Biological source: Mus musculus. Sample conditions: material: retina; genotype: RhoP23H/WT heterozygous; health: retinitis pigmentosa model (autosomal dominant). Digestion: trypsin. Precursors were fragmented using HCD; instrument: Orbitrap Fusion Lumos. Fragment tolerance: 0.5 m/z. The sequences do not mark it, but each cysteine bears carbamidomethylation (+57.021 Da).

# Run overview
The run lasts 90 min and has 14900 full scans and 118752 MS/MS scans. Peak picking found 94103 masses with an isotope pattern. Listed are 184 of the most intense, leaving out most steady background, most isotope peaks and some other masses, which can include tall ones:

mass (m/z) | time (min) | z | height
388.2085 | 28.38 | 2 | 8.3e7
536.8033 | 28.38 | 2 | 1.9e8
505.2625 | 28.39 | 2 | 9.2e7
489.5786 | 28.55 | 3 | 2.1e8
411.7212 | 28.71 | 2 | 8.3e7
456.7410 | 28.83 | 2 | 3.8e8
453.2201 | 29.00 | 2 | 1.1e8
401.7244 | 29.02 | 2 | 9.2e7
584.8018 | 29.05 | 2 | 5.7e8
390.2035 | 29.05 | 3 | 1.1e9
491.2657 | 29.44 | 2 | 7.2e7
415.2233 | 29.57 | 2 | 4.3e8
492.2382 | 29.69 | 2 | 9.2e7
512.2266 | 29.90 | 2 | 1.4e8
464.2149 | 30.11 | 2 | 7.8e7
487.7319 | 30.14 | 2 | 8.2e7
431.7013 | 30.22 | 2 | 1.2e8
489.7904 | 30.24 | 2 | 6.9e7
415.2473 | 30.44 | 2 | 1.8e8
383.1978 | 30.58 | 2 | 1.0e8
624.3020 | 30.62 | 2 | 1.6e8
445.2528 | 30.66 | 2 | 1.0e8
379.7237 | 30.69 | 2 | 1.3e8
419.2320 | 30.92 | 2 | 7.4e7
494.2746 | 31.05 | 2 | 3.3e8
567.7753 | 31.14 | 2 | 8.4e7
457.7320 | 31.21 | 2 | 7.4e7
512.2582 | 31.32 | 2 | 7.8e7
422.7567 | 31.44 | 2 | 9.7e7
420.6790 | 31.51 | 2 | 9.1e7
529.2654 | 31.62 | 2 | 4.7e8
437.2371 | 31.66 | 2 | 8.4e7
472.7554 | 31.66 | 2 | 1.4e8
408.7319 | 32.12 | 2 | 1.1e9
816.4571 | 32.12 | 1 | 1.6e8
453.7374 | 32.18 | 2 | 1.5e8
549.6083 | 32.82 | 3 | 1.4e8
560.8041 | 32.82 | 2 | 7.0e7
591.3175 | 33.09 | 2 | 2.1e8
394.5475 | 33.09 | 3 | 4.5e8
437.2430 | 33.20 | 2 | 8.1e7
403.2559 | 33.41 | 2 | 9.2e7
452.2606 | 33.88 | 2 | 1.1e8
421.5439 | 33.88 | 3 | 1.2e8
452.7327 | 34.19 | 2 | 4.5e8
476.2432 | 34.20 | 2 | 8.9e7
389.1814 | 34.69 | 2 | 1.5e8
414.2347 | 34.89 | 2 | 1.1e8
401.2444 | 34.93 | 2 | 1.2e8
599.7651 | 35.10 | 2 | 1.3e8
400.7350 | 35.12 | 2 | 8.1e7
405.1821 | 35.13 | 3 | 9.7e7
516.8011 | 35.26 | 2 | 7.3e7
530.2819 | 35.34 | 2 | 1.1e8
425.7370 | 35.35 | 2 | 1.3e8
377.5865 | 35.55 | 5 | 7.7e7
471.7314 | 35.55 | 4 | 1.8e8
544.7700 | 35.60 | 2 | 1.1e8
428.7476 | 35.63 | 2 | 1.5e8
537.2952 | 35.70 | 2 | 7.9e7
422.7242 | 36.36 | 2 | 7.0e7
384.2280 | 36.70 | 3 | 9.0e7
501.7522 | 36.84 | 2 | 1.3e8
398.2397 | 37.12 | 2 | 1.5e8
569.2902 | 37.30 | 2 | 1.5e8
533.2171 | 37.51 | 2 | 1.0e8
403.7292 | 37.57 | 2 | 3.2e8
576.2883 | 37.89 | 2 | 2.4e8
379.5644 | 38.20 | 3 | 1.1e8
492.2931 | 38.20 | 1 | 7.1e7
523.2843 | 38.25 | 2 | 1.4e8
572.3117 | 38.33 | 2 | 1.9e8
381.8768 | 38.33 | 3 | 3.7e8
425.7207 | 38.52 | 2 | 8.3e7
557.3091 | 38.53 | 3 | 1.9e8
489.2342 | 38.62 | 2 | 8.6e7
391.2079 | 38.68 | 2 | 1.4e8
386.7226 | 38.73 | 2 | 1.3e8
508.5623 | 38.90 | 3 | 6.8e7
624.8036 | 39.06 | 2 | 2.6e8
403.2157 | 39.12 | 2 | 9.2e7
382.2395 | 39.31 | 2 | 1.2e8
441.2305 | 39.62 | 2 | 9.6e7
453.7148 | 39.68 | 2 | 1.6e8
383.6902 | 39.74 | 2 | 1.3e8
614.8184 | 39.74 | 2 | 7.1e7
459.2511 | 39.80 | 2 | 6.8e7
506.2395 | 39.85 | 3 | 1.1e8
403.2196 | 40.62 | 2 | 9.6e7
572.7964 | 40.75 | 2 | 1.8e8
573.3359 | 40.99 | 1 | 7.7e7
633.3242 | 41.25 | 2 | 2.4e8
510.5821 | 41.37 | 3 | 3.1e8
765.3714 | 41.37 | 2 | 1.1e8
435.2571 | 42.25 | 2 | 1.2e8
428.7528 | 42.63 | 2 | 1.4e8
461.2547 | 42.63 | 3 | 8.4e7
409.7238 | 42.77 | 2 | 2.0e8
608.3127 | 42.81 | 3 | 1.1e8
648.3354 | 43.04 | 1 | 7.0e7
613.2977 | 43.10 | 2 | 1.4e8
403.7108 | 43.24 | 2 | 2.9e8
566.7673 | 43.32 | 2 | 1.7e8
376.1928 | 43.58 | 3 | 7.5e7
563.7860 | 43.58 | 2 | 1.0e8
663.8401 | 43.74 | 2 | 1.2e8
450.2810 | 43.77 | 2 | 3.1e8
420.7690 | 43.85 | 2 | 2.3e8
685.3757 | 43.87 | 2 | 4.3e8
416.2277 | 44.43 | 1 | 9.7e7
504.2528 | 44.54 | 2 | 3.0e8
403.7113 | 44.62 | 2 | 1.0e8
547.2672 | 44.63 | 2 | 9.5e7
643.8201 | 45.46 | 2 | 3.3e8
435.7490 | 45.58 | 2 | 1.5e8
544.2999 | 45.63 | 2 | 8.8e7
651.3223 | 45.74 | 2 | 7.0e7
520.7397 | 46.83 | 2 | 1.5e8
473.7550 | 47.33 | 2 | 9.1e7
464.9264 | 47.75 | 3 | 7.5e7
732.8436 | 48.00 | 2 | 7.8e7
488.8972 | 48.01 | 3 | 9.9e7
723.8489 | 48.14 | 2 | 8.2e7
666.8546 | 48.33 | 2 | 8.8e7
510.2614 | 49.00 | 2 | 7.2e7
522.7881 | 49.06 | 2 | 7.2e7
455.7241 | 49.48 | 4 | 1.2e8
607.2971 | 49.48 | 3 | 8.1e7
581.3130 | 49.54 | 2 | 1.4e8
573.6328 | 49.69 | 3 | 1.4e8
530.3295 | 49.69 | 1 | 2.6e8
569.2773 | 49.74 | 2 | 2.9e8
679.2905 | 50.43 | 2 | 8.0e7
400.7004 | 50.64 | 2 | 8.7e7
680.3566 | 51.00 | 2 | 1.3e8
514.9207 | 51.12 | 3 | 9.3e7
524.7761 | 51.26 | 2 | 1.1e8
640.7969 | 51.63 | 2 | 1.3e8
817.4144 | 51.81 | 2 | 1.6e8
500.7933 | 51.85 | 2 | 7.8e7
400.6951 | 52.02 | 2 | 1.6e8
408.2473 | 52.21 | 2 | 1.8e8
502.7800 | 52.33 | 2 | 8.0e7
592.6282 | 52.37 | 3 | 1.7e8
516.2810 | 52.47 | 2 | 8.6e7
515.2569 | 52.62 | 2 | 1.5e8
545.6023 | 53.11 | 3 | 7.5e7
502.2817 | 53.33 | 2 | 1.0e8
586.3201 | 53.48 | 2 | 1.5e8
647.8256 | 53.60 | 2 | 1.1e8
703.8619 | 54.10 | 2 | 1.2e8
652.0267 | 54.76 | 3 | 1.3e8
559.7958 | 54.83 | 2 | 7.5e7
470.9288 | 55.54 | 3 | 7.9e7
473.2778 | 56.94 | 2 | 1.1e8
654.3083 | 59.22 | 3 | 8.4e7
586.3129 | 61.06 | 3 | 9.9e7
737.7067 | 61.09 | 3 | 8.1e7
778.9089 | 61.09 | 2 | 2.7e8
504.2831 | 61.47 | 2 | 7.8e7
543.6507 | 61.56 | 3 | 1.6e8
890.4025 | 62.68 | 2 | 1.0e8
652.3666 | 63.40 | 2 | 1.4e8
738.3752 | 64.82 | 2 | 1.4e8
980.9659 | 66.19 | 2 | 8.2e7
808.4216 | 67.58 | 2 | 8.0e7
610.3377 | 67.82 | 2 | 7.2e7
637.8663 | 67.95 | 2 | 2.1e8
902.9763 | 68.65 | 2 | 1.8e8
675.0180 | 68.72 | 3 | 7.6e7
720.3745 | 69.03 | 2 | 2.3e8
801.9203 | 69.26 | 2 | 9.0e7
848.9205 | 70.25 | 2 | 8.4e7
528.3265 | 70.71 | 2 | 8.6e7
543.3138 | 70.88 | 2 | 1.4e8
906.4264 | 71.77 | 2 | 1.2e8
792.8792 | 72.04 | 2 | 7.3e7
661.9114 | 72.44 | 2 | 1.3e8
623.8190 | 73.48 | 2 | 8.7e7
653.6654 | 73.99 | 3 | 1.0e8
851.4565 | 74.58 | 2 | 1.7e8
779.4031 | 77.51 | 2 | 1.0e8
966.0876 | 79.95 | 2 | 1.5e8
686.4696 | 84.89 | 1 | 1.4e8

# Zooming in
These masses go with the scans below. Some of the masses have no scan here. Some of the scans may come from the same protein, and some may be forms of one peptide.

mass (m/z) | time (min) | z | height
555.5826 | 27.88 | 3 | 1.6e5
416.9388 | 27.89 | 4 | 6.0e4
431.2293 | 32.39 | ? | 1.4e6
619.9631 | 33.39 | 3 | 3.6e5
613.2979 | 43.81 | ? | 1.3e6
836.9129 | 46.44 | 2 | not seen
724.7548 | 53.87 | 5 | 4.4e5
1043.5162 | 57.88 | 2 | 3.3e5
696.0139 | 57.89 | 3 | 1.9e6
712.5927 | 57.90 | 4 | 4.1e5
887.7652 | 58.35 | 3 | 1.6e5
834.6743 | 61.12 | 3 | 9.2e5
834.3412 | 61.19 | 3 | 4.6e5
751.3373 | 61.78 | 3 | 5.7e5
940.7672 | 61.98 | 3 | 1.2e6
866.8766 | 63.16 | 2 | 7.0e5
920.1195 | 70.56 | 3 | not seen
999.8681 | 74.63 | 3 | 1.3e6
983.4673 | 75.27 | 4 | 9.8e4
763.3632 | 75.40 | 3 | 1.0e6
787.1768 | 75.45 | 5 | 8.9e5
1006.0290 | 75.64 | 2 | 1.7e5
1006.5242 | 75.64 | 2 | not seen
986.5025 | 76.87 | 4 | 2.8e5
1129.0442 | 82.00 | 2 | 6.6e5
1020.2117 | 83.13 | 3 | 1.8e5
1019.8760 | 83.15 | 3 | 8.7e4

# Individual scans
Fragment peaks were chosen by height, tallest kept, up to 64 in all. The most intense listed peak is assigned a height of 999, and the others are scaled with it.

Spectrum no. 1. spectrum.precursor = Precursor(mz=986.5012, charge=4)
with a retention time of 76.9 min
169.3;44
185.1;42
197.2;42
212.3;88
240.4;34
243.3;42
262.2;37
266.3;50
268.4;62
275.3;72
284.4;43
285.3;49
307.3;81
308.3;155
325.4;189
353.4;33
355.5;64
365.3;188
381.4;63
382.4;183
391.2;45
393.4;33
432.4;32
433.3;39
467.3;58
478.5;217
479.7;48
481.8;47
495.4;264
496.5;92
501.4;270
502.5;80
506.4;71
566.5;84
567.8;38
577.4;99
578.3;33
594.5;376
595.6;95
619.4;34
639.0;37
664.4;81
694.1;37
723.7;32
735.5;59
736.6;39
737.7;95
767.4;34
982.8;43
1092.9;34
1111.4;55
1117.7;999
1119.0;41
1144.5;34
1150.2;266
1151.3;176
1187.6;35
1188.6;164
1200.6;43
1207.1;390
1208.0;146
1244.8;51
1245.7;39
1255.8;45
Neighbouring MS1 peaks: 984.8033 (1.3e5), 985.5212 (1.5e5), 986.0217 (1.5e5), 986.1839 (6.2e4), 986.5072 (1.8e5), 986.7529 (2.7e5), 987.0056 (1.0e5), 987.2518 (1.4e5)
Fragment matches:
m/z 275.3: y2 +KK
m/z 501.4: y4 +PE
m/z 664.4: y5 +Y
m/z 735.5: y6 +A
m/z 1255.8: y10
m/z 1150.2: y30+++
m/z 212.3: b2 +NP
m/z 325.4: b3 +L
m/z 382.4: b4 +G
m/z 495.4: b5 +L
m/z 594.5: b6 +V
m/z 1092.9: b21++
m/z 307.3: b3-H2O
m/z 308.3: b3-NH3
m/z 365.3: b4-NH3
m/z 478.5: b5-NH3
m/z 577.4: b6-NH3
m/z 566.5: a6
m/z 496.5: b5 iso1
m/z 502.5: y4 iso1
m/z 578.3: b6-NH3 iso1
m/z 595.6: b6 iso1
Putative IDs:
  NPLGLVPVLENSQGHLVTESVITCEYLDEAYPEKK picked at isotope +1 (possible)
  NPLGLVPVLEN(deam)SQGHLVTESVITCEYLDEAYPEKK (unlikely)
  NPLGLVPVLENSQ(deam)GHLVTESVITCEYLDEAYPEKK (unlikely)

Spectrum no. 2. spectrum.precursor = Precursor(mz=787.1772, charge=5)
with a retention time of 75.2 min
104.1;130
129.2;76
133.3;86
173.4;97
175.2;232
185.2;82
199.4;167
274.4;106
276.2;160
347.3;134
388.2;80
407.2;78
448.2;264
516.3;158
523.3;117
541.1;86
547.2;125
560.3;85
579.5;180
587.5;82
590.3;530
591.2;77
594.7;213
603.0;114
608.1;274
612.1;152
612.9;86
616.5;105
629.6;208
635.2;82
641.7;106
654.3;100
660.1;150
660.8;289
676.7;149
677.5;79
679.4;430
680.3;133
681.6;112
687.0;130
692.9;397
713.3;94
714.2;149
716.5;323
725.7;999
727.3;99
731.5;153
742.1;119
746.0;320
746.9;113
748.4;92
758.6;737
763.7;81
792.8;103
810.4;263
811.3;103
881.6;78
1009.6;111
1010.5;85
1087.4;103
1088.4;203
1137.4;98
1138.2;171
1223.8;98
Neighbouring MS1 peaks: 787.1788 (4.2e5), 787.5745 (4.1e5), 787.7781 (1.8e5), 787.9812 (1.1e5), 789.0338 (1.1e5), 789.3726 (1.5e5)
Fragment matches:
m/z 175.2: y1 +R
m/z 274.4: y2 +V
m/z 516.3: y4 +EL
m/z 679.4: y5 +Y
m/z 810.4: y6 +M
m/z 881.6: y7 +A
m/z 1009.6: y9 +GA
m/z 660.1: b18+++
m/z 1087.4: b20++ +PV
m/z 725.7: b20+++
m/z 1137.4: b21++ +V
m/z 758.6: b21+++
m/z 104.1: Imm-M
m/z 680.3: y5 iso1
m/z 811.3: y6 iso1
m/z 1010.5: y9 iso1
Putative IDs:
  IRDEDKESTFGYVHGVSGPVVTACDMAGAAMYELVR picked at isotope +1 (probable)

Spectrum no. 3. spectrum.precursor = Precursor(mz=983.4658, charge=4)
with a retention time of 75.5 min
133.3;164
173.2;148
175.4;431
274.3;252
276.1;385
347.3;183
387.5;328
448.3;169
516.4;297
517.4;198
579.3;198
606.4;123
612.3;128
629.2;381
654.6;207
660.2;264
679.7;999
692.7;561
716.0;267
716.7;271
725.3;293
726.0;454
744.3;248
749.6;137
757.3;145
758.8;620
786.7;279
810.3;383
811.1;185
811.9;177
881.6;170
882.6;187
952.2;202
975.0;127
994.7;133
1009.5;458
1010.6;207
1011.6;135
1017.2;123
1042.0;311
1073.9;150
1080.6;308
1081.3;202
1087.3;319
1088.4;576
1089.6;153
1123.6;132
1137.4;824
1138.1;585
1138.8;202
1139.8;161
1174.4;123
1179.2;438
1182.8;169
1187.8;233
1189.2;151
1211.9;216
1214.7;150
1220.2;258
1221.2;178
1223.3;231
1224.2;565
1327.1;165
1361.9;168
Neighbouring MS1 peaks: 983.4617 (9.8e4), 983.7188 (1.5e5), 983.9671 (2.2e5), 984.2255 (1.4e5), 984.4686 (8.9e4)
Fragment matches:
m/z 175.4: y1 +R
m/z 274.3: y2 +V
m/z 387.5: y3 +L
m/z 516.4: y4 +E
m/z 679.7: y5 +Y
m/z 810.3: y6 +M
m/z 881.6: y7 +A
m/z 1009.5: y9 +GA
m/z 1080.6: y10 +A
m/z 1211.9: y11 +M
m/z 606.4: y11++
m/z 1327.1: y25++
m/z 629.2: b5
m/z 757.3: b6 +K
m/z 660.2: b18+++
m/z 692.7: b19+++ +P
m/z 1087.3: b20++ +V
m/z 1137.4: b21++ +V
m/z 758.8: b21+++
m/z 1223.3: b23++ +TA
m/z 975.0: b27+++
m/z 1220.2: b34+++
m/z 612.3: b5-NH3
m/z 811.1: y6 iso1
m/z 1010.6: y9 iso1
Putative IDs:
  IRDEDKESTFGYVHGVSGPVVTACDMAGAAMYELVR (confident)

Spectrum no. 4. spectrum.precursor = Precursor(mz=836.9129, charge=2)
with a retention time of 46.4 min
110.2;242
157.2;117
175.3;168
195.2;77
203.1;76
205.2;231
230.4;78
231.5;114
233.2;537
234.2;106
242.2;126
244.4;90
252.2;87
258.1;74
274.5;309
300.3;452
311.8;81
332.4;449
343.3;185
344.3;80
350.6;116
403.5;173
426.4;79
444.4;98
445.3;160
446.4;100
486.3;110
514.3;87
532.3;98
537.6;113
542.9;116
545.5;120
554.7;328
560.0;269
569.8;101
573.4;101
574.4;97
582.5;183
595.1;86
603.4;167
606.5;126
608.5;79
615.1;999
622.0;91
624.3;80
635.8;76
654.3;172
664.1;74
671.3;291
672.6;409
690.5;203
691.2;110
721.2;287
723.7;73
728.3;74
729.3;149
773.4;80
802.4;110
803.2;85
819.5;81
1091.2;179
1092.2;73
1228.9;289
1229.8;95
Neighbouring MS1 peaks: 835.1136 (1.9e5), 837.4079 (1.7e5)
Fragment matches:
m/z 175.3: y1 +R
m/z 274.5: y2 +V
m/z 403.5: y3 +E
m/z 532.3: y4 +E
m/z 603.4: y5 +A
m/z 690.5: y6 +S
m/z 1228.9: y10
m/z 615.1: y10++
m/z 721.2: y12++ +VL
m/z 233.2: b2 +TM
m/z 332.4: b3 +V
m/z 445.3: b4 +L
m/z 582.5: b5 +H
m/z 157.2: y1-H2O
m/z 514.3: y4-H2O
m/z 672.6: y6-H2O
m/z 205.2: a2
m/z 110.2: Imm-H
m/z 1229.8: y10 iso1
Putative IDs:
  TMVLHCQLSAEEVR (confident)

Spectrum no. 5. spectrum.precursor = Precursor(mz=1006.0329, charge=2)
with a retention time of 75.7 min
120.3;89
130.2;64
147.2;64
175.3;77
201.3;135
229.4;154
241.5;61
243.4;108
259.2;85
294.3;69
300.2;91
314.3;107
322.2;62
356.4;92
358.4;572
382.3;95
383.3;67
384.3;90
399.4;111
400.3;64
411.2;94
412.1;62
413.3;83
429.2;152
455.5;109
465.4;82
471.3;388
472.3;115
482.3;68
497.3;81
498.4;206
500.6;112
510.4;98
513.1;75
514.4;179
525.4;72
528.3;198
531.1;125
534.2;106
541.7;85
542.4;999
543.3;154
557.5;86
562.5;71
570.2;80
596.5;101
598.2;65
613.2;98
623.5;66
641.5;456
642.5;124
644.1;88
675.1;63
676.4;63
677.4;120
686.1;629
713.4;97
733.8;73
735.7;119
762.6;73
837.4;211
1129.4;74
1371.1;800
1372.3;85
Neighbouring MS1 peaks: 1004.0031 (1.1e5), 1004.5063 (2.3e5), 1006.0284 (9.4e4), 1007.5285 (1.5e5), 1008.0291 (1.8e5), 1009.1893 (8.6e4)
Fragment matches:
m/z 175.3: y1 +R
m/z 498.4: y4 +PII
m/z 837.4: y7 +PNQ
m/z 1371.1: y12
m/z 686.1: y12++
m/z 735.7: y13++ +V
m/z 229.4: b2 +DL
m/z 358.4: b3 +E
m/z 471.3: b4 +L
m/z 542.4: b5 +A
m/z 641.5: b6 +V
m/z 384.3: y3-NH3
m/z 525.4: b5-NH3
m/z 623.5: b6-H2O
m/z 201.3: a2
m/z 514.4: a5
m/z 472.3: b4 iso1
m/z 543.3: b5 iso1
m/z 642.5: b6 iso1
Putative IDs:
  DLELAVPGTYDPNQPIIR (probable)

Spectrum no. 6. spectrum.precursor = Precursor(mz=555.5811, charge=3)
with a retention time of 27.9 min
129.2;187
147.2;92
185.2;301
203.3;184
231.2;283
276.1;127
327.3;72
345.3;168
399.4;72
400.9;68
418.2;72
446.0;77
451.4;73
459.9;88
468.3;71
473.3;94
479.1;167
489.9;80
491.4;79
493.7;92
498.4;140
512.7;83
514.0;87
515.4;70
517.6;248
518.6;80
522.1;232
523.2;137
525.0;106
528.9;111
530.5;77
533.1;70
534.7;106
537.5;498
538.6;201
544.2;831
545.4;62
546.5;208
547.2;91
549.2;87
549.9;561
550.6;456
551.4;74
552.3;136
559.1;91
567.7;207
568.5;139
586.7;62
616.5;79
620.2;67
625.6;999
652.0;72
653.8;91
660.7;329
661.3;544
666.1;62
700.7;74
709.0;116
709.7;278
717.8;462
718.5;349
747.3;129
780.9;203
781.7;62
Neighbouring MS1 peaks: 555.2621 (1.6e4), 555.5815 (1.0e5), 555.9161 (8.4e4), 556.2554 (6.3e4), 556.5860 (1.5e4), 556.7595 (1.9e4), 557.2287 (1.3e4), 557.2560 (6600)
Fragment matches:
m/z 147.2: y1 +K
m/z 276.1: y2 +E
m/z 459.9: y7++
m/z 625.6: y10++ +DTD
m/z 660.7: y11++ +A
m/z 717.8: y12++ +N
m/z 231.2: b2 +DD
m/z 345.3: b3 +N
m/z 747.3: b7
m/z 129.2: y1-H2O
m/z 515.4: y4-H2O
m/z 616.5: y10-H2O++
m/z 652.0: y11-H2O++
m/z 327.3: b3-H2O
m/z 203.3: a2 or y3++
m/z 517.6: y8++ or y13+++
m/z 549.9: precursor-H2O+++
Putative IDs:
  DDNADTDQEKKEEK (confident)

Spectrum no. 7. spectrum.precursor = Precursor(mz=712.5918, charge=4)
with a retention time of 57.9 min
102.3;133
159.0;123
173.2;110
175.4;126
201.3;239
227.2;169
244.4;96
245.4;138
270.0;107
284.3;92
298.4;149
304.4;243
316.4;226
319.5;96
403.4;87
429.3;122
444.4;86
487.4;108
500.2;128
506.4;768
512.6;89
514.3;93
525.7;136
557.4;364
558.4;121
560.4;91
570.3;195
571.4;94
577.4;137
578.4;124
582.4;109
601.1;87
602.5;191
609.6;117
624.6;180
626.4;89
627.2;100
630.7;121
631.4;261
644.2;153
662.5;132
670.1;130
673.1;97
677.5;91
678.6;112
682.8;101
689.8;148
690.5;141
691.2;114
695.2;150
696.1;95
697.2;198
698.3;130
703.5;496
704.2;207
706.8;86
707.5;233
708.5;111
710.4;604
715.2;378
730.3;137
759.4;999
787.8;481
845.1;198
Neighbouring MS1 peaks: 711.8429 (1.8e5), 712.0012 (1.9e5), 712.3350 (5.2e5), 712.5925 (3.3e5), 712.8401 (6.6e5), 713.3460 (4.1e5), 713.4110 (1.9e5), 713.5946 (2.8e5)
Fragment matches:
m/z 570.3: y6
m/z 707.5: y7 +H
m/z 710.4: y13++
m/z 759.4: y14++ +P
m/z 506.4: y14+++
m/z 787.8: y15++ +G
m/z 845.1: y16++ +D
m/z 557.4: b5
m/z 644.2: b6 +S
m/z 715.2: b7 +A
m/z 627.2: b6-NH3
m/z 697.2: b7-H2O
m/z 558.4: b5 iso1
m/z 571.4: y6 iso1
m/z 708.5: y7 iso1
Putative IDs:
  IGEEQSAEDAEDGPPELLFIHGGHTAK (probable)

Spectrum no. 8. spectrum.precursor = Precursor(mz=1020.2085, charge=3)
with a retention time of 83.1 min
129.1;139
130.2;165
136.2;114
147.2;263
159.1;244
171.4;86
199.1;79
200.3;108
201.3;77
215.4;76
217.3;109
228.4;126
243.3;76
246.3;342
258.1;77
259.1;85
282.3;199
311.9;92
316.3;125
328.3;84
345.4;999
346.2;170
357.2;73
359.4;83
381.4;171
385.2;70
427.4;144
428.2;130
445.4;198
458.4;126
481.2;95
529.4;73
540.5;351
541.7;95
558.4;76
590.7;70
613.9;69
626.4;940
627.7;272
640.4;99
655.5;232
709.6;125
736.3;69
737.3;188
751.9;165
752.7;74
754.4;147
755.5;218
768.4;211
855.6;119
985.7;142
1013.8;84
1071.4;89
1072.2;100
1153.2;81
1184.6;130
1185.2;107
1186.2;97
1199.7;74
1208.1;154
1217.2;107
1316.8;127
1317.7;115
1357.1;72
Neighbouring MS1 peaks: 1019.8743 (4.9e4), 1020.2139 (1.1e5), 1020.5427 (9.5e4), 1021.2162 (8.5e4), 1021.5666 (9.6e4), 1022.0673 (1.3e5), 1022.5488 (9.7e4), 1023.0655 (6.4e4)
Fragment matches:
m/z 147.2: y1 +K
m/z 246.3: y2 +V
m/z 345.4: y3 +V
m/z 458.4: y4 +I
m/z 529.4: y5 +A
m/z 626.4: y6 +P
m/z 754.4: y7 +Q
m/z 855.6: y8 +T
m/z 1184.6: y11 +LDT
m/z 200.3: b2 +KA
m/z 427.4: b4 +QV
m/z 540.5: b5 +I
m/z 655.5: b6 +D
m/z 768.4: b7 +L
m/z 1316.8: b12
m/z 751.9: b13++ +W
m/z 129.1: y1-H2O
m/z 130.2: y1-NH3
m/z 328.3: b3 or b6++
m/z 136.2: Imm-Y
m/z 159.1: Imm-W
m/z 541.7: b5 iso1
m/z 1317.7: b12 iso1
Putative IDs:
  KAQVIDLQAEGYWEELLDTTQPAIVVK picked at isotope +1 (probable)

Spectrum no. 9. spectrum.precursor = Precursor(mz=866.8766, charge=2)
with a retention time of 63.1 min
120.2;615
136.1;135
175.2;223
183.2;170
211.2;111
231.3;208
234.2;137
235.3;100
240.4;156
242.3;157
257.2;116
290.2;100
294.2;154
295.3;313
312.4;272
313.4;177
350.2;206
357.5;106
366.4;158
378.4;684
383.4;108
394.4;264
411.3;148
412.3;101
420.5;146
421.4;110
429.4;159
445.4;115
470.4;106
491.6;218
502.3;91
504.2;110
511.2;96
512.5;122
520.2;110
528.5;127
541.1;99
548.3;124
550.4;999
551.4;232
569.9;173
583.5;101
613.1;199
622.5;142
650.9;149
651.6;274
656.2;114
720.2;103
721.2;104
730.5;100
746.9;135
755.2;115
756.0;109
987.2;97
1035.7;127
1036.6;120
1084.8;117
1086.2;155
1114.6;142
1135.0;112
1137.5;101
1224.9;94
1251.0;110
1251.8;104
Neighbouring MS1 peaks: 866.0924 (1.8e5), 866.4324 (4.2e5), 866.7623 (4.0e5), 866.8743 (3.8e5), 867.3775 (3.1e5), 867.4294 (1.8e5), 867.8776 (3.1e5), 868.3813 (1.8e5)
Fragment matches: no assignments
Putative IDs: none found

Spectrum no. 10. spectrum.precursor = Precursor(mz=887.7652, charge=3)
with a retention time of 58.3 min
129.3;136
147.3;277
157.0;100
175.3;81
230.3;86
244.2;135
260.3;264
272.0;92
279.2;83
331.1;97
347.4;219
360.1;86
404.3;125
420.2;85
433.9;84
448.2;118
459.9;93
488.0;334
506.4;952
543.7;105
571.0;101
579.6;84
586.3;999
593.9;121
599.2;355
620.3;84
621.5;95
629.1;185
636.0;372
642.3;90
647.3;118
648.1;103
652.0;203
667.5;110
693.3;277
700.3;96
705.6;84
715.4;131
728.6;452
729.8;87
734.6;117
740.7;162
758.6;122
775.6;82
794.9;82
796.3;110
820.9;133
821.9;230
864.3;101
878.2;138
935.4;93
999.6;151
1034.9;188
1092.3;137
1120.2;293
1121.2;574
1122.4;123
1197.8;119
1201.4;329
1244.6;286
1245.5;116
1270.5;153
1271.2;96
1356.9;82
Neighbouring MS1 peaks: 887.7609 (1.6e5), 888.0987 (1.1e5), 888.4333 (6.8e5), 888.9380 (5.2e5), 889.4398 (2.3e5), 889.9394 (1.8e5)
Fragment matches:
m/z 488.0: y9++
m/z 586.3: y11++ +PV
m/z 693.3: y13++ +TL
m/z 728.6: y14++ +A
m/z 820.9: y16++ +GQ
m/z 1120.2: y22++
m/z 715.4: y6-H2O
m/z 647.3: b7-H2O
m/z 157.0: b2-H2O or y1-H2O
m/z 175.3: y1 or b2
m/z 244.2: y2-H2O or b3-H2O
Putative IDs:
  SSSCGDAELLGQATLPVGSPSRPMSR picked at isotope +1 (likely)
  SSSCGDAELLGQ(deam)ATLPVGSPSRPMSR (unlikely)

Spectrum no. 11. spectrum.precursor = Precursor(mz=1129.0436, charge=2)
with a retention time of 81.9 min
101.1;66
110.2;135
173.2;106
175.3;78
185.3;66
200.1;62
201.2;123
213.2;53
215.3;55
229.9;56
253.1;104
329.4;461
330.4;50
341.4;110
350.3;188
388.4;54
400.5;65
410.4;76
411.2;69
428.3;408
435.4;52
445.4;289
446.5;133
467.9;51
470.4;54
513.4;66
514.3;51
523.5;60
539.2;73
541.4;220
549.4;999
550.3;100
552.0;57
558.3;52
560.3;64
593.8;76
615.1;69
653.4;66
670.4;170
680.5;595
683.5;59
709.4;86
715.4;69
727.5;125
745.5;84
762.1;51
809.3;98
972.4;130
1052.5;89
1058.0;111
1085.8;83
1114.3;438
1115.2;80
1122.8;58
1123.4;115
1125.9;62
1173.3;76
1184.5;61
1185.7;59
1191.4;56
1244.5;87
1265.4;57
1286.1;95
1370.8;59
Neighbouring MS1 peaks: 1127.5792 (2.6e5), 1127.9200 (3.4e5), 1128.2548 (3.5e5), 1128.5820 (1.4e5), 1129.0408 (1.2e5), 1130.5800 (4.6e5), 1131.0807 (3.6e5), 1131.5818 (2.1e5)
Fragment matches:
m/z 175.3: y1 +R
m/z 549.4: y4 +PNY
m/z 680.5: y5 +M
m/z 809.3: y6 +E
m/z 972.4: y7 +Y
m/z 1184.5: y9 +VL
m/z 1370.8: y10 +W
m/z 201.2: b2 +SL
m/z 329.4: b3 +Q
m/z 428.3: b4 +V
m/z 541.4: b5 +L
m/z 670.4: b6 +E
m/z 727.5: b7 +G
m/z 435.4: y3-NH3
m/z 410.4: b4-H2O
m/z 523.5: b5-H2O
m/z 653.4: b6-NH3
m/z 709.4: b7-H2O
m/z 173.2: a2
m/z 400.5: a4
m/z 513.4: a5
m/z 1085.8: y17++ or y8
m/z 550.3: y4 iso1
Putative IDs:
  SLQVLEGCWVLYEMPNYR (confident)

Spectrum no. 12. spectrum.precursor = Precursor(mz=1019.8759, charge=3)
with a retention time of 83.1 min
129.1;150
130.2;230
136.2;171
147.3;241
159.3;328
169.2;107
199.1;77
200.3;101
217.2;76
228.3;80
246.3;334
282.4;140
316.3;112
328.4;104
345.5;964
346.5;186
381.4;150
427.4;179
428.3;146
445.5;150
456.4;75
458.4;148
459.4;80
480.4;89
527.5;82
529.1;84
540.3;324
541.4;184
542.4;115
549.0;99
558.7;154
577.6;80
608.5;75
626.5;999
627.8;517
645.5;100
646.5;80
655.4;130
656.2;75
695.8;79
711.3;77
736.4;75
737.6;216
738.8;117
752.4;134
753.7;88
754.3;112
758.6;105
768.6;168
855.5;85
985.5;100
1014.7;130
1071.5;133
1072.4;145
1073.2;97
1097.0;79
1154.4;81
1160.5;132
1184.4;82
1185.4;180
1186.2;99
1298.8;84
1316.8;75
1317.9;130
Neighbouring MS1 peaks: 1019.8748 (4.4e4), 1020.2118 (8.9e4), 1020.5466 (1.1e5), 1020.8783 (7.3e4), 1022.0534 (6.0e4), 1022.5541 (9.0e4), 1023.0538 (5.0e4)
Fragment matches:
m/z 147.3: y1 +K
m/z 246.3: y2 +V
m/z 345.5: y3 +V
m/z 458.4: y4 +I
m/z 626.5: y6 +PA
m/z 855.5: y8 +TQ
m/z 200.3: b2 +KA
m/z 427.4: b4 +QV
m/z 540.3: b5 +I
m/z 655.4: b6 +D
m/z 768.6: b7 +L
m/z 549.0: b10++ +QAE
m/z 577.6: b11++ +G
m/z 1316.8: b12 +Y
m/z 752.4: b13++ +W
m/z 129.1: y1-H2O
m/z 130.2: y1-NH3
m/z 228.3: y2-H2O
m/z 608.5: y6-H2O
m/z 737.6: y7-NH3
m/z 1298.8: b12-H2O
m/z 328.4: b3 or b6++
m/z 136.2: Imm-Y
m/z 159.3: Imm-W
Putative IDs:
  KAQVIDLQAEGYWEELLDTTQPAIVVK (confident)

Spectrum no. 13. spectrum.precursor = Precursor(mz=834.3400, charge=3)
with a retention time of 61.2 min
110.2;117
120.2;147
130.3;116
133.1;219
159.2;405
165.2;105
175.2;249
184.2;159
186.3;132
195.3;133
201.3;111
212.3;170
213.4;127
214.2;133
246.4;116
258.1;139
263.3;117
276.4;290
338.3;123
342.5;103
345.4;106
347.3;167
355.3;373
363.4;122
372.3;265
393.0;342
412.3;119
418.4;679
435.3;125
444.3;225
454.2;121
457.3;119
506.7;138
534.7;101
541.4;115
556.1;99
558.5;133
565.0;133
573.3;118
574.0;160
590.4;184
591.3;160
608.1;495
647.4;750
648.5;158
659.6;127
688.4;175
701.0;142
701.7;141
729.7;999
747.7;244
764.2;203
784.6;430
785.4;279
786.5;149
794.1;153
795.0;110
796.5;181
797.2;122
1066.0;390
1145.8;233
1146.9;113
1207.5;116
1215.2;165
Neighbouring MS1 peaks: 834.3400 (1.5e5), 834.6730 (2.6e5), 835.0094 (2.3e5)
Fragment matches:
m/z 175.2: y1 +R
m/z 418.4: y3 +GW
m/z 590.4: y5 +GD
m/z 647.4: y6 +G
m/z 784.6: y7 +H
m/z 393.0: y7++
m/z 457.3: y8++ +E
m/z 608.1: y11++ +SDV
m/z 701.0: y12++ +W
m/z 729.7: y13++ +G
m/z 794.1: y14++ +E
m/z 1145.8: y20++
m/z 212.3: b2 +NP
m/z 372.3: b3 +C
m/z 355.3: b3-NH3
m/z 541.4: b5-NH3
m/z 184.2: a2
m/z 110.2: Imm-H
m/z 159.2: Imm-W
m/z 648.5: y6 iso1
Putative IDs:
  NPCGEEDLEGWSDVEHGGDGWR (confident)

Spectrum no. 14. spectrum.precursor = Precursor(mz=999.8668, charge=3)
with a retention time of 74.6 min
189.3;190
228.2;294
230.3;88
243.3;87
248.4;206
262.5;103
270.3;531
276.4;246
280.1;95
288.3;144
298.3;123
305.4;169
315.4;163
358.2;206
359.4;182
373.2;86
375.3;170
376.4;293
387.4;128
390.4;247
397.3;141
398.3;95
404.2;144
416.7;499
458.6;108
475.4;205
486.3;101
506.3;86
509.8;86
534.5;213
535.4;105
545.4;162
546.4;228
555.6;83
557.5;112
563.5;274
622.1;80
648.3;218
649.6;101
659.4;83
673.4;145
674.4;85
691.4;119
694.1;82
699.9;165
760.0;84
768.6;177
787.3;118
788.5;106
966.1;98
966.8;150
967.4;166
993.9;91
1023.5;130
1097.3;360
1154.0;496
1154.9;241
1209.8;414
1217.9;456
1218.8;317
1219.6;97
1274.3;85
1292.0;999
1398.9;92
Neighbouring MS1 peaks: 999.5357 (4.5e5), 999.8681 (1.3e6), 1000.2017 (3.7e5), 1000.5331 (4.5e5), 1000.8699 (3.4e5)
Fragment matches:
m/z 248.4: y2 +TK
m/z 376.4: y3 +Q
m/z 475.4: y4 +V
m/z 546.4: y5 +A
m/z 659.4: y6 +L
m/z 1398.9: y13
m/z 699.9: y13++
m/z 768.6: y14++ +H
m/z 966.8: y18++
m/z 1023.5: y19++ +L
m/z 1154.0: y21++ +NF
m/z 1217.9: y22++ +Q
m/z 189.3: b2 +TS
m/z 288.3: b3 +V
m/z 563.5: b5 +QF
m/z 230.3: y2-H2O
m/z 270.3: b3-H2O
m/z 545.4: b5-H2O
m/z 673.4: b6-H2O
m/z 993.9: precursor-H2O+++
Putative IDs:
  TSVQFQNFLPTVVHPGDLQTQLAVQTK picked at isotope +1 (possible)
  TSVQFQN(deam)FLPTVVHPGDLQTQLAVQTK (unlikely)
  TSVQFQNFLPTVVHPGDLQTQ(deam)LAVQTK (unlikely)
  TSVQFQNFLPTVVHPGDLQ(deam)TQLAVQTK (unlikely)

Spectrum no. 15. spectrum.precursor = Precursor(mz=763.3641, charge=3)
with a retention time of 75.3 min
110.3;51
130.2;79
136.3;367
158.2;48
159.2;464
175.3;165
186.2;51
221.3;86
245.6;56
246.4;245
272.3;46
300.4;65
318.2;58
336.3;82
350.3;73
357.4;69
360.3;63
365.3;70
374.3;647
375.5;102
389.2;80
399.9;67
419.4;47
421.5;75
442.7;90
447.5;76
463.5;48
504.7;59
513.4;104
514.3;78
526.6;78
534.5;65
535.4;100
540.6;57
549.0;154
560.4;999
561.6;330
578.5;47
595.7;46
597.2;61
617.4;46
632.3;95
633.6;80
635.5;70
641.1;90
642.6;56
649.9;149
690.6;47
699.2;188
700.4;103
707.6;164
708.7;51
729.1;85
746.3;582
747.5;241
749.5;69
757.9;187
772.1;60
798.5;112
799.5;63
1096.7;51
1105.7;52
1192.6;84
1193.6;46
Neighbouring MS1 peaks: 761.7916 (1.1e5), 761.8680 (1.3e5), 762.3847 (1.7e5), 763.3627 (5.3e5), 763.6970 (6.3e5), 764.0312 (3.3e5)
Fragment matches:
m/z 175.3: y1 +R
m/z 246.4: y2 +A
m/z 374.3: y3 +Q
m/z 560.4: y4 +W
m/z 746.3: y5 +W
m/z 1105.7: y8 +DDE
m/z 1192.6: y9 +S
m/z 632.3: y10++ +A
m/z 221.3: b2 +YG
m/z 336.3: b3 +D
m/z 350.3: b6++ +ILH
m/z 798.5: b7 +V
m/z 399.9: b7++
m/z 513.4: b9++ +IN
m/z 1096.7: b10 +A
m/z 549.0: b10++
m/z 649.9: b12++ +SD
m/z 707.6: b13++ +D
m/z 772.1: b14++ +E
m/z 158.2: y1-NH3
m/z 318.2: b3-H2O
m/z 641.1: b12-H2O++
m/z 699.2: b6 or b13-NH3++
m/z 110.3: Imm-H
m/z 136.3: Imm-Y
m/z 159.2: Imm-W
m/z 561.6: y4 iso1
m/z 747.5: y5 iso1
m/z 799.5: b7 iso1
m/z 1193.6: y9 iso1
Putative IDs:
  YGDILHVINASDDEWWQAR (confident)

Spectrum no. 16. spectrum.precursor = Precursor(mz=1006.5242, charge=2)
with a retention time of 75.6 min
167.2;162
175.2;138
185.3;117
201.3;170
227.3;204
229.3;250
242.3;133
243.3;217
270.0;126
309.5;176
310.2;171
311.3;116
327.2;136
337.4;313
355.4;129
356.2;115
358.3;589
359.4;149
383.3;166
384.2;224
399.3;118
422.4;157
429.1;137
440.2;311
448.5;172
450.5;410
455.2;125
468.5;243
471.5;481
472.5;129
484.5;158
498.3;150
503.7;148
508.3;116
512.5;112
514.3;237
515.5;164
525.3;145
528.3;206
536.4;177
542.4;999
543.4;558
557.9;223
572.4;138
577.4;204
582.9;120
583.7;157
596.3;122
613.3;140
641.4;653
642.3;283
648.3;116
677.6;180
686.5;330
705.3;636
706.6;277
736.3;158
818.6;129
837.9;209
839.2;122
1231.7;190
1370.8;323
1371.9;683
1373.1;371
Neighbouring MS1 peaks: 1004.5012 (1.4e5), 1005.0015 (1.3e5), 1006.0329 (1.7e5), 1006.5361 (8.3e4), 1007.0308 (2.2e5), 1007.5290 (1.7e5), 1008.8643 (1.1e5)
Fragment matches:
m/z 175.2: y1 +R
m/z 1371.9: y12
m/z 686.5: y12++
m/z 229.3: b2 +DL
m/z 358.3: b3 +E
m/z 471.5: b4 +L
m/z 542.4: b5 +A
m/z 641.4: b6 +V
m/z 383.3: y3-H2O
m/z 201.3: a2
m/z 359.4: b3 iso1
m/z 472.5: b4 iso1
m/z 642.3: b6 iso1
Putative IDs:
  DLELAVPGTYDPN(deam)QPIIR (unlikely)
  DLELAVPGTYDPNQ(deam)PIIR (unlikely)

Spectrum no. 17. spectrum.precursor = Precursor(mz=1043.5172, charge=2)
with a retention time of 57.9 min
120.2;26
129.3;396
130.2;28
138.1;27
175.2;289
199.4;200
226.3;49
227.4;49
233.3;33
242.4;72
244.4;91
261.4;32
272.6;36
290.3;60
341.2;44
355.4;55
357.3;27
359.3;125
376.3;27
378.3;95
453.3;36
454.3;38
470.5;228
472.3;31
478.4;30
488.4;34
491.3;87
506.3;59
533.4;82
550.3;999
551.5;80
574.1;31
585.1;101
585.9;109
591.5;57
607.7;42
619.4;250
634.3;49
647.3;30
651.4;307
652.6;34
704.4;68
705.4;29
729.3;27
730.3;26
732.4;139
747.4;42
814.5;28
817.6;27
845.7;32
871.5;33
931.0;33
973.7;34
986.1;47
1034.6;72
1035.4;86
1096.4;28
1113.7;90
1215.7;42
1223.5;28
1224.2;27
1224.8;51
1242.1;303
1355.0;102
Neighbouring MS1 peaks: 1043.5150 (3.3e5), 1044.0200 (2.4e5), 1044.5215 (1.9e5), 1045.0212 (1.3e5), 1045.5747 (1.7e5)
Fragment matches:
m/z 175.2: y1 +R
m/z 290.3: y2 +D
m/z 550.3: y4 +PY
m/z 651.4: y5 +T
m/z 814.5: y6 +Y
m/z 871.5: y7 +G
m/z 1113.7: y9 +QN
m/z 1355.0: y11 +LQ
m/z 355.4: b3 +LIK
m/z 470.5: b4 +D
m/z 585.1: b5 +D
m/z 732.4: b6 +F
m/z 845.7: b7 +L
m/z 973.7: b8 +Q
m/z 1215.7: b10 +QN
m/z 533.4: y4-NH3
m/z 634.3: y5-NH3
m/z 1223.5: y10-H2O
m/z 199.4: a2
m/z 704.4: a6
m/z 817.6: a7
m/z 1034.6: precursor-H2O++
m/z 120.2: Imm-F
m/z 551.5: y4 iso1
m/z 652.6: y5 iso1
Putative IDs:
  LIKDDFLQQNGYTPYDR (confident)

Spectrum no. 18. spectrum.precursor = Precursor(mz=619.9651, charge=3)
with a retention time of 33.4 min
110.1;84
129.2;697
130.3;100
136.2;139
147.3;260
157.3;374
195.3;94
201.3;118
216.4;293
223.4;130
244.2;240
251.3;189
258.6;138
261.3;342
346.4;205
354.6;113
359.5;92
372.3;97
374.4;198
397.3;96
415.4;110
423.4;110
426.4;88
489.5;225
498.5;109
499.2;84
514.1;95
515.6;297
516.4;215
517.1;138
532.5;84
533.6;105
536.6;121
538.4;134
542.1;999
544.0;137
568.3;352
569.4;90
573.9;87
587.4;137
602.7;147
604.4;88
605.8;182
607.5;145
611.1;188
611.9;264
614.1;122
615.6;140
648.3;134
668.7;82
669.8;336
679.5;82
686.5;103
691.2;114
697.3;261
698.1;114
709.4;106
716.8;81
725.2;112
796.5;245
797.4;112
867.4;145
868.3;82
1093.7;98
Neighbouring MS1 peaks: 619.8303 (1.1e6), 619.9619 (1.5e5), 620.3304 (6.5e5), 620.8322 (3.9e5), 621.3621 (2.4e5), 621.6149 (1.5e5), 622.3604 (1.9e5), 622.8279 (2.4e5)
Fragment matches:
m/z 147.3: y1 +K
m/z 611.1: y5
m/z 867.4: y7 +QQ
m/z 498.5: y8++ +Q
m/z 669.8: y11++ +EIT
m/z 648.3: b5
m/z 129.2: y1-H2O
m/z 110.1: Imm-H
m/z 868.3: y7 iso1
Putative IDs:
  EEMEEITQQQLVHDK picked at isotope +1 (likely)
  ADEVTLSEAGSTAGPAEPR (unlikely)

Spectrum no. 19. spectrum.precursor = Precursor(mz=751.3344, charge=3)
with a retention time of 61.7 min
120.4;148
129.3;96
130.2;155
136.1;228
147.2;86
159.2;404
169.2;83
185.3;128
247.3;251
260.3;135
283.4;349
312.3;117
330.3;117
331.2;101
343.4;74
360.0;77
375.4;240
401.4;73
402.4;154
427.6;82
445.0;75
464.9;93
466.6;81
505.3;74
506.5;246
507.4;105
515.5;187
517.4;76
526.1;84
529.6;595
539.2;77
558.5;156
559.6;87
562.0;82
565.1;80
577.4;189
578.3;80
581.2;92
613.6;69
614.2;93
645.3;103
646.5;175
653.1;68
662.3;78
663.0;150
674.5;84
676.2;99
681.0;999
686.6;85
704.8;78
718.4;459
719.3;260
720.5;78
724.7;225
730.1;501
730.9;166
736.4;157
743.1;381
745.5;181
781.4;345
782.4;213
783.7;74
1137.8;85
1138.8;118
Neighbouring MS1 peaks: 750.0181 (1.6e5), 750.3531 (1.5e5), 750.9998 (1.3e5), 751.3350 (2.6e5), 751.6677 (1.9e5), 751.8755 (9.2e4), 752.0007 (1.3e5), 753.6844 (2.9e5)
Fragment matches:
m/z 375.4: y3 +SIR
m/z 577.4: y5 +SD
m/z 724.7: y6 +F
m/z 781.4: y7 +G
m/z 464.9: y8++ +M(ox)
m/z 343.4: b3 +RGE
m/z 506.5: b4 +Y
m/z 718.4: b6 +PD
m/z 360.0: b6++
m/z 505.3: b8++ +YQ
m/z 662.3: b10++ +QW
m/z 129.3: a1
m/z 120.4: Imm-F
m/z 136.1: Imm-Y
m/z 159.2: Imm-W
m/z 507.4: b4 iso1
m/z 578.3: y5 iso1
m/z 719.3: b6 iso1
m/z 782.4: y7 iso1
Putative IDs:
  RGEYPDYQQWM(ox)GFSDSIR picked at isotope +1 (probable)

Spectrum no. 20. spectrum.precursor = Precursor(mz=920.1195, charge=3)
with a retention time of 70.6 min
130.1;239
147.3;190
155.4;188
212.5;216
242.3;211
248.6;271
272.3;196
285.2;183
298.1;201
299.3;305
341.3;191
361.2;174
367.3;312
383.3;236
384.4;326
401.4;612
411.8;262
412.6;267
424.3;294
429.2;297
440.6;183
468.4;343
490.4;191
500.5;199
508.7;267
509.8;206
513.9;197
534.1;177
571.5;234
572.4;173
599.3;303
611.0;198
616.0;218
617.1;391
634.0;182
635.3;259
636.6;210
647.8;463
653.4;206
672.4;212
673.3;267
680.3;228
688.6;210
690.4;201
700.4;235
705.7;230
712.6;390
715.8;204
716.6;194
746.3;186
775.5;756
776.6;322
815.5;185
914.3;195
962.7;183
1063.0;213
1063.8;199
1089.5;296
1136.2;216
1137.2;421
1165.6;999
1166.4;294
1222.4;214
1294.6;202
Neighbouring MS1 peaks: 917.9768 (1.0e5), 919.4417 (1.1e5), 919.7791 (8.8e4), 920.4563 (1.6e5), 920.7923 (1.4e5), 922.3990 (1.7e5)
Fragment matches:
m/z 147.3: y1 +K
m/z 248.6: y2 +T
m/z 508.7: y4 +FI
m/z 775.5: y7 +PGI
m/z 705.7: y13++
m/z 1137.2: y22++
m/z 1165.6: y23++ +G
m/z 1222.4: y24++ +L
m/z 1294.6: y26++ +SG
m/z 429.2: b5
m/z 490.4: y4-H2O
m/z 242.3: b3-NH3
m/z 299.3: b4-NH3
m/z 468.4: b6-H2O
m/z 401.4: a5
m/z 815.5: y24+++ or b9-H2O
m/z 776.6: y7 iso1
Putative IDs:
  GNSGLGFSIAGGTDN(deam)PHIGDDPGIFITK (likely)
  GNSGLGFSIAGGTDNPHIGDDPGIFITK picked at isotope +1 (unlikely)

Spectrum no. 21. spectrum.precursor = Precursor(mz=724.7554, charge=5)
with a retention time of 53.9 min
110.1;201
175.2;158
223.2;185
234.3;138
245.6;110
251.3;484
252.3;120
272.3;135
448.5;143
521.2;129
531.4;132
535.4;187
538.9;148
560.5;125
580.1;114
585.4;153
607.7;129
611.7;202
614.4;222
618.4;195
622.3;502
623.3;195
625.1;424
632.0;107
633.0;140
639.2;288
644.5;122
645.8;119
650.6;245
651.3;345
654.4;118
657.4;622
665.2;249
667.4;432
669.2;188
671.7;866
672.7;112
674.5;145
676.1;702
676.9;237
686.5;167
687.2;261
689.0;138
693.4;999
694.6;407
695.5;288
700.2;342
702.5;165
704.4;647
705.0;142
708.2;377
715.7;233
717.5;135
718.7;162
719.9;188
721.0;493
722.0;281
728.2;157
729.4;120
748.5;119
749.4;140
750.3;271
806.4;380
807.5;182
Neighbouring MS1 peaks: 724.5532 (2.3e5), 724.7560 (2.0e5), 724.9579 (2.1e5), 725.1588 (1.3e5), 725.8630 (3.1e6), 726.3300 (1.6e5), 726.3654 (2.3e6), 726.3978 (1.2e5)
Fragment matches:
m/z 175.2: y1 +R
m/z 535.4: y5
m/z 622.3: y6 +S
m/z 693.4: y7 +A
m/z 806.4: y8 +L
m/z 251.3: b2 +LH
m/z 708.2: b17+++
m/z 223.2: a2
m/z 721.0: precursor-H2O^5
m/z 110.1: Imm-H
m/z 623.3: y6 iso1
m/z 694.6: y7 iso1
m/z 807.5: y8 iso1
Putative IDs:
  LHTFESHKDEIFQVHWSPHNETILASSGTDR picked at isotope +1 (likely)
  LHTFESHKDEIFQ(deam)VHWSPHNETILASSGTDR (unlikely)

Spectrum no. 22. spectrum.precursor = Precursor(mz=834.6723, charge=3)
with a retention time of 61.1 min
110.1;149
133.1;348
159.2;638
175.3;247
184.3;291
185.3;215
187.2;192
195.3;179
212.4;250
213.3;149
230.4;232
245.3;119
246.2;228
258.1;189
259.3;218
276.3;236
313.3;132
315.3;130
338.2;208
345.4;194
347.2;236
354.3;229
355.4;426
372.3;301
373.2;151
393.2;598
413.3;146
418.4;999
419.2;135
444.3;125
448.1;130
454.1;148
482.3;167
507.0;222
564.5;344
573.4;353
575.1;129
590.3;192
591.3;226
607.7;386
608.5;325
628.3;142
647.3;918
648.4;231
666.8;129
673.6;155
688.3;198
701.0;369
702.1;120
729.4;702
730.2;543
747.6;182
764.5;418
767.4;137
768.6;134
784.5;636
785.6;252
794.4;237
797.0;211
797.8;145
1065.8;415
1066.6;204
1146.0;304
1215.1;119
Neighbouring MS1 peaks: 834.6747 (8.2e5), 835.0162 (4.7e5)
Against scan 13, this peptide measures about 1.00 Da heavier. The peaks in common include scan 13's y1, y3, y5, y6, y7, y11++, y12++ and y13++.
Fragment matches:
m/z 175.3: y1 +R
m/z 418.4: y3 +GW
m/z 590.3: y5 +GD
m/z 647.3: y6 +G
m/z 784.5: y7 +H
m/z 507.0: y9++ +VE
m/z 564.5: y10++ +D
m/z 607.7: y11++ +S
m/z 701.0: y12++ +W
m/z 729.4: y13++ +G
m/z 1065.8: y19++
m/z 764.5: y20+++ +C
m/z 688.3: b6
m/z 767.4: y7-NH3
m/z 195.3: b2-H2O
m/z 413.3: b4-NH3
m/z 110.1: Imm-H
m/z 159.2: Imm-W
m/z 648.4: y6 iso1
m/z 785.6: y7 iso1
Putative IDs:
  N(deam)PCGEEDLEGWSDVEHGGDGWR (likely)
  NPCGEEDLEGWSDVEHGGDGWR picked at isotope +1 (unlikely)

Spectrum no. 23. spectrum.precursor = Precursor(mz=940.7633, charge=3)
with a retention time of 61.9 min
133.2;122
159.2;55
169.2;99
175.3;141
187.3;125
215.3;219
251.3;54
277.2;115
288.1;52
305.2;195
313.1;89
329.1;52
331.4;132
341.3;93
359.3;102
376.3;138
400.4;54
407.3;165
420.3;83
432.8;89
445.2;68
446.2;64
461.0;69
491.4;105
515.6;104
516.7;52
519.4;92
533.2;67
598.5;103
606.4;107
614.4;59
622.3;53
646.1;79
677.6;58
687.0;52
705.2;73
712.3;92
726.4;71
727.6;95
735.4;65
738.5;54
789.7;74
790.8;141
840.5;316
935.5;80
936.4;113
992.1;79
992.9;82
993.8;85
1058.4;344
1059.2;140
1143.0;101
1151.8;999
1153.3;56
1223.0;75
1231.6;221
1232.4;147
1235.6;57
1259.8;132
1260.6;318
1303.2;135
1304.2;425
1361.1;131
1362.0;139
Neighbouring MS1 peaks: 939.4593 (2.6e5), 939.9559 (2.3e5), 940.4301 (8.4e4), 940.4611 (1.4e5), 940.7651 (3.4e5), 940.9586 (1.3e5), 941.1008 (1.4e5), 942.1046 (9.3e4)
Fragment matches:
m/z 175.3: y1 +R
m/z 288.1: y2 +L
m/z 598.5: y4 +YF
m/z 726.4: y5 +Q
m/z 461.0: y7++ +GH
m/z 606.4: y9++ +YQ
m/z 712.3: y11++ +PN(deam)
m/z 790.8: y12++ +R
m/z 936.4: y14++ +YE
m/z 992.9: y15++ +L
m/z 1058.4: y16++ +M
m/z 1151.8: y17++ +W
m/z 1231.6: y18++ +C
m/z 840.5: y19+++ +G
m/z 1361.1: y21++ +DS
m/z 215.3: b2 +VD
m/z 359.3: b4 +SG
m/z 519.4: b5 +C
m/z 705.2: b6 +W
m/z 187.3: a2
m/z 159.2: Imm-W
Putative IDs:
  VDSGCWMLYERPN(deam)YQGHQYFLR (possible)
  VDSGCWMLYERPNYQGHQ(deam)YFLR (unlikely)
  VDSGCWMLYERPNYQ(deam)GHQYFLR (unlikely)

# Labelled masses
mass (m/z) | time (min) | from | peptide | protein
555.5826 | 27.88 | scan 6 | DDNADTDQEKKEEK | Kif21a
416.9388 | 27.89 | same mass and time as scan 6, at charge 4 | DDNADTDQEKKEEK | Kif21a
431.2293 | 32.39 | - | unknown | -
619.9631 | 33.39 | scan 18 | EEMEEITQQQLVHDK picked at isotope +1 (uncertain) | Mtor, if the peptide is right
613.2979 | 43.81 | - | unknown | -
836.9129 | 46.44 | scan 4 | TMVLHCQLSAEEVR | C2cd2l
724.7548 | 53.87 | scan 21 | LHTFESHKDEIFQVHWSPHNETILASSGTDR picked at isotope +1 (modification uncertain) | Rbbp7
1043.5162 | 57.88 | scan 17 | LIKDDFLQQNGYTPYDR | Atp6v1a
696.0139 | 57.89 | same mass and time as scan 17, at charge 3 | LIKDDFLQQNGYTPYDR | Atp6v1a
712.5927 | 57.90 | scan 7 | IGEEQSAEDAEDGPPELLFIHGGHTAK | Rbbp7
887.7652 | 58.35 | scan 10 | SSSCGDAELLGQATLPVGSPSRPMSR picked at isotope +1 (modification uncertain) | C2cd2l
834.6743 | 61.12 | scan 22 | N(deam)PCGEEDLEGWSDVEHGGDGWR (modification uncertain) | Fbxo2
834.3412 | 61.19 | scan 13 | NPCGEEDLEGWSDVEHGGDGWR | Fbxo2
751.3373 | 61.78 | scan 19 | RGEYPDYQQWM(ox)GFSDSIR picked at isotope +1 | Crygc (or a close relative)
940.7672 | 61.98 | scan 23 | VDSGCWMLYERPN(deam)YQGHQYFLR (site uncertain) | Crygc (or a close relative)
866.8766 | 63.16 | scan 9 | unknown | -
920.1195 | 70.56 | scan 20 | GNSGLGFSIAGGTDN(deam)PHIGDDPGIFITK (uncertain) | Dlg2, if the peptide is right
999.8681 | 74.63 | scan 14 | TSVQFQNFLPTVVHPGDLQTQLAVQTK picked at isotope +1 (uncertain) | Ap2a1, if the peptide is right
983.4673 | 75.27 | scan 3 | IRDEDKESTFGYVHGVSGPVVTACDMAGAAMYELVR | Atp6v1a
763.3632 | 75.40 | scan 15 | YGDILHVINASDDEWWQAR | Dlg2 (or a close relative)
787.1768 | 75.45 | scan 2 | IRDEDKESTFGYVHGVSGPVVTACDMAGAAMYELVR picked at isotope +1 | Atp6v1a
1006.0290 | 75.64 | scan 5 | DLELAVPGTYDPNQPIIR | Mtor
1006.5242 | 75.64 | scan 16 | DLELAVPGTYDPN(deam)QPIIR (only a guess) | Mtor, if the peptide is right
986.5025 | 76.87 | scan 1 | NPLGLVPVLENSQGHLVTESVITCEYLDEAYPEKK picked at isotope +1 (modification uncertain) | Gsto1
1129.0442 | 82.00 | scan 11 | SLQVLEGCWVLYEMPNYR | Crygc
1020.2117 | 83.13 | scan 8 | KAQVIDLQAEGYWEELLDTTQPAIVVK picked at isotope +1 | Fbxo2
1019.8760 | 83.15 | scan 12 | KAQVIDLQAEGYWEELLDTTQPAIVVK | Fbxo2

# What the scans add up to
- Scans 2, 3 and 17: 2 peptides of V-type proton ATPase catalytic subunit A (Atp6v1a, P50516). These scans cover residues 9-44 and 514-530 of its 617 residues.
- Scans 4 and 10: 2 peptides of Phospholipid transfer protein C2CD2L (C2cd2l, Q80X80). These scans cover residues 149-162 and 356-381 of its 706 residues.
- Scans 7 and 21: 2 peptides of Histone-binding protein RBBP7 (Rbbp7, Q60973). These scans cover residues 309-339 and 349-375 of its 425 residues.
- Scans 8, 12, 13 and 22: 2 peptides of F-box only protein 2 (Fbxo2, Q80UW2). These scans cover residues 130-151 and 182-208 of its 297 residues.
- Scans 11, 19 and 23: 3 peptides of Gamma-crystallin C (Crygc, Q61597). These scans cover residues 38-77 and 123-140 of its 174 residues. 2 of the peptides could also come from a close relative.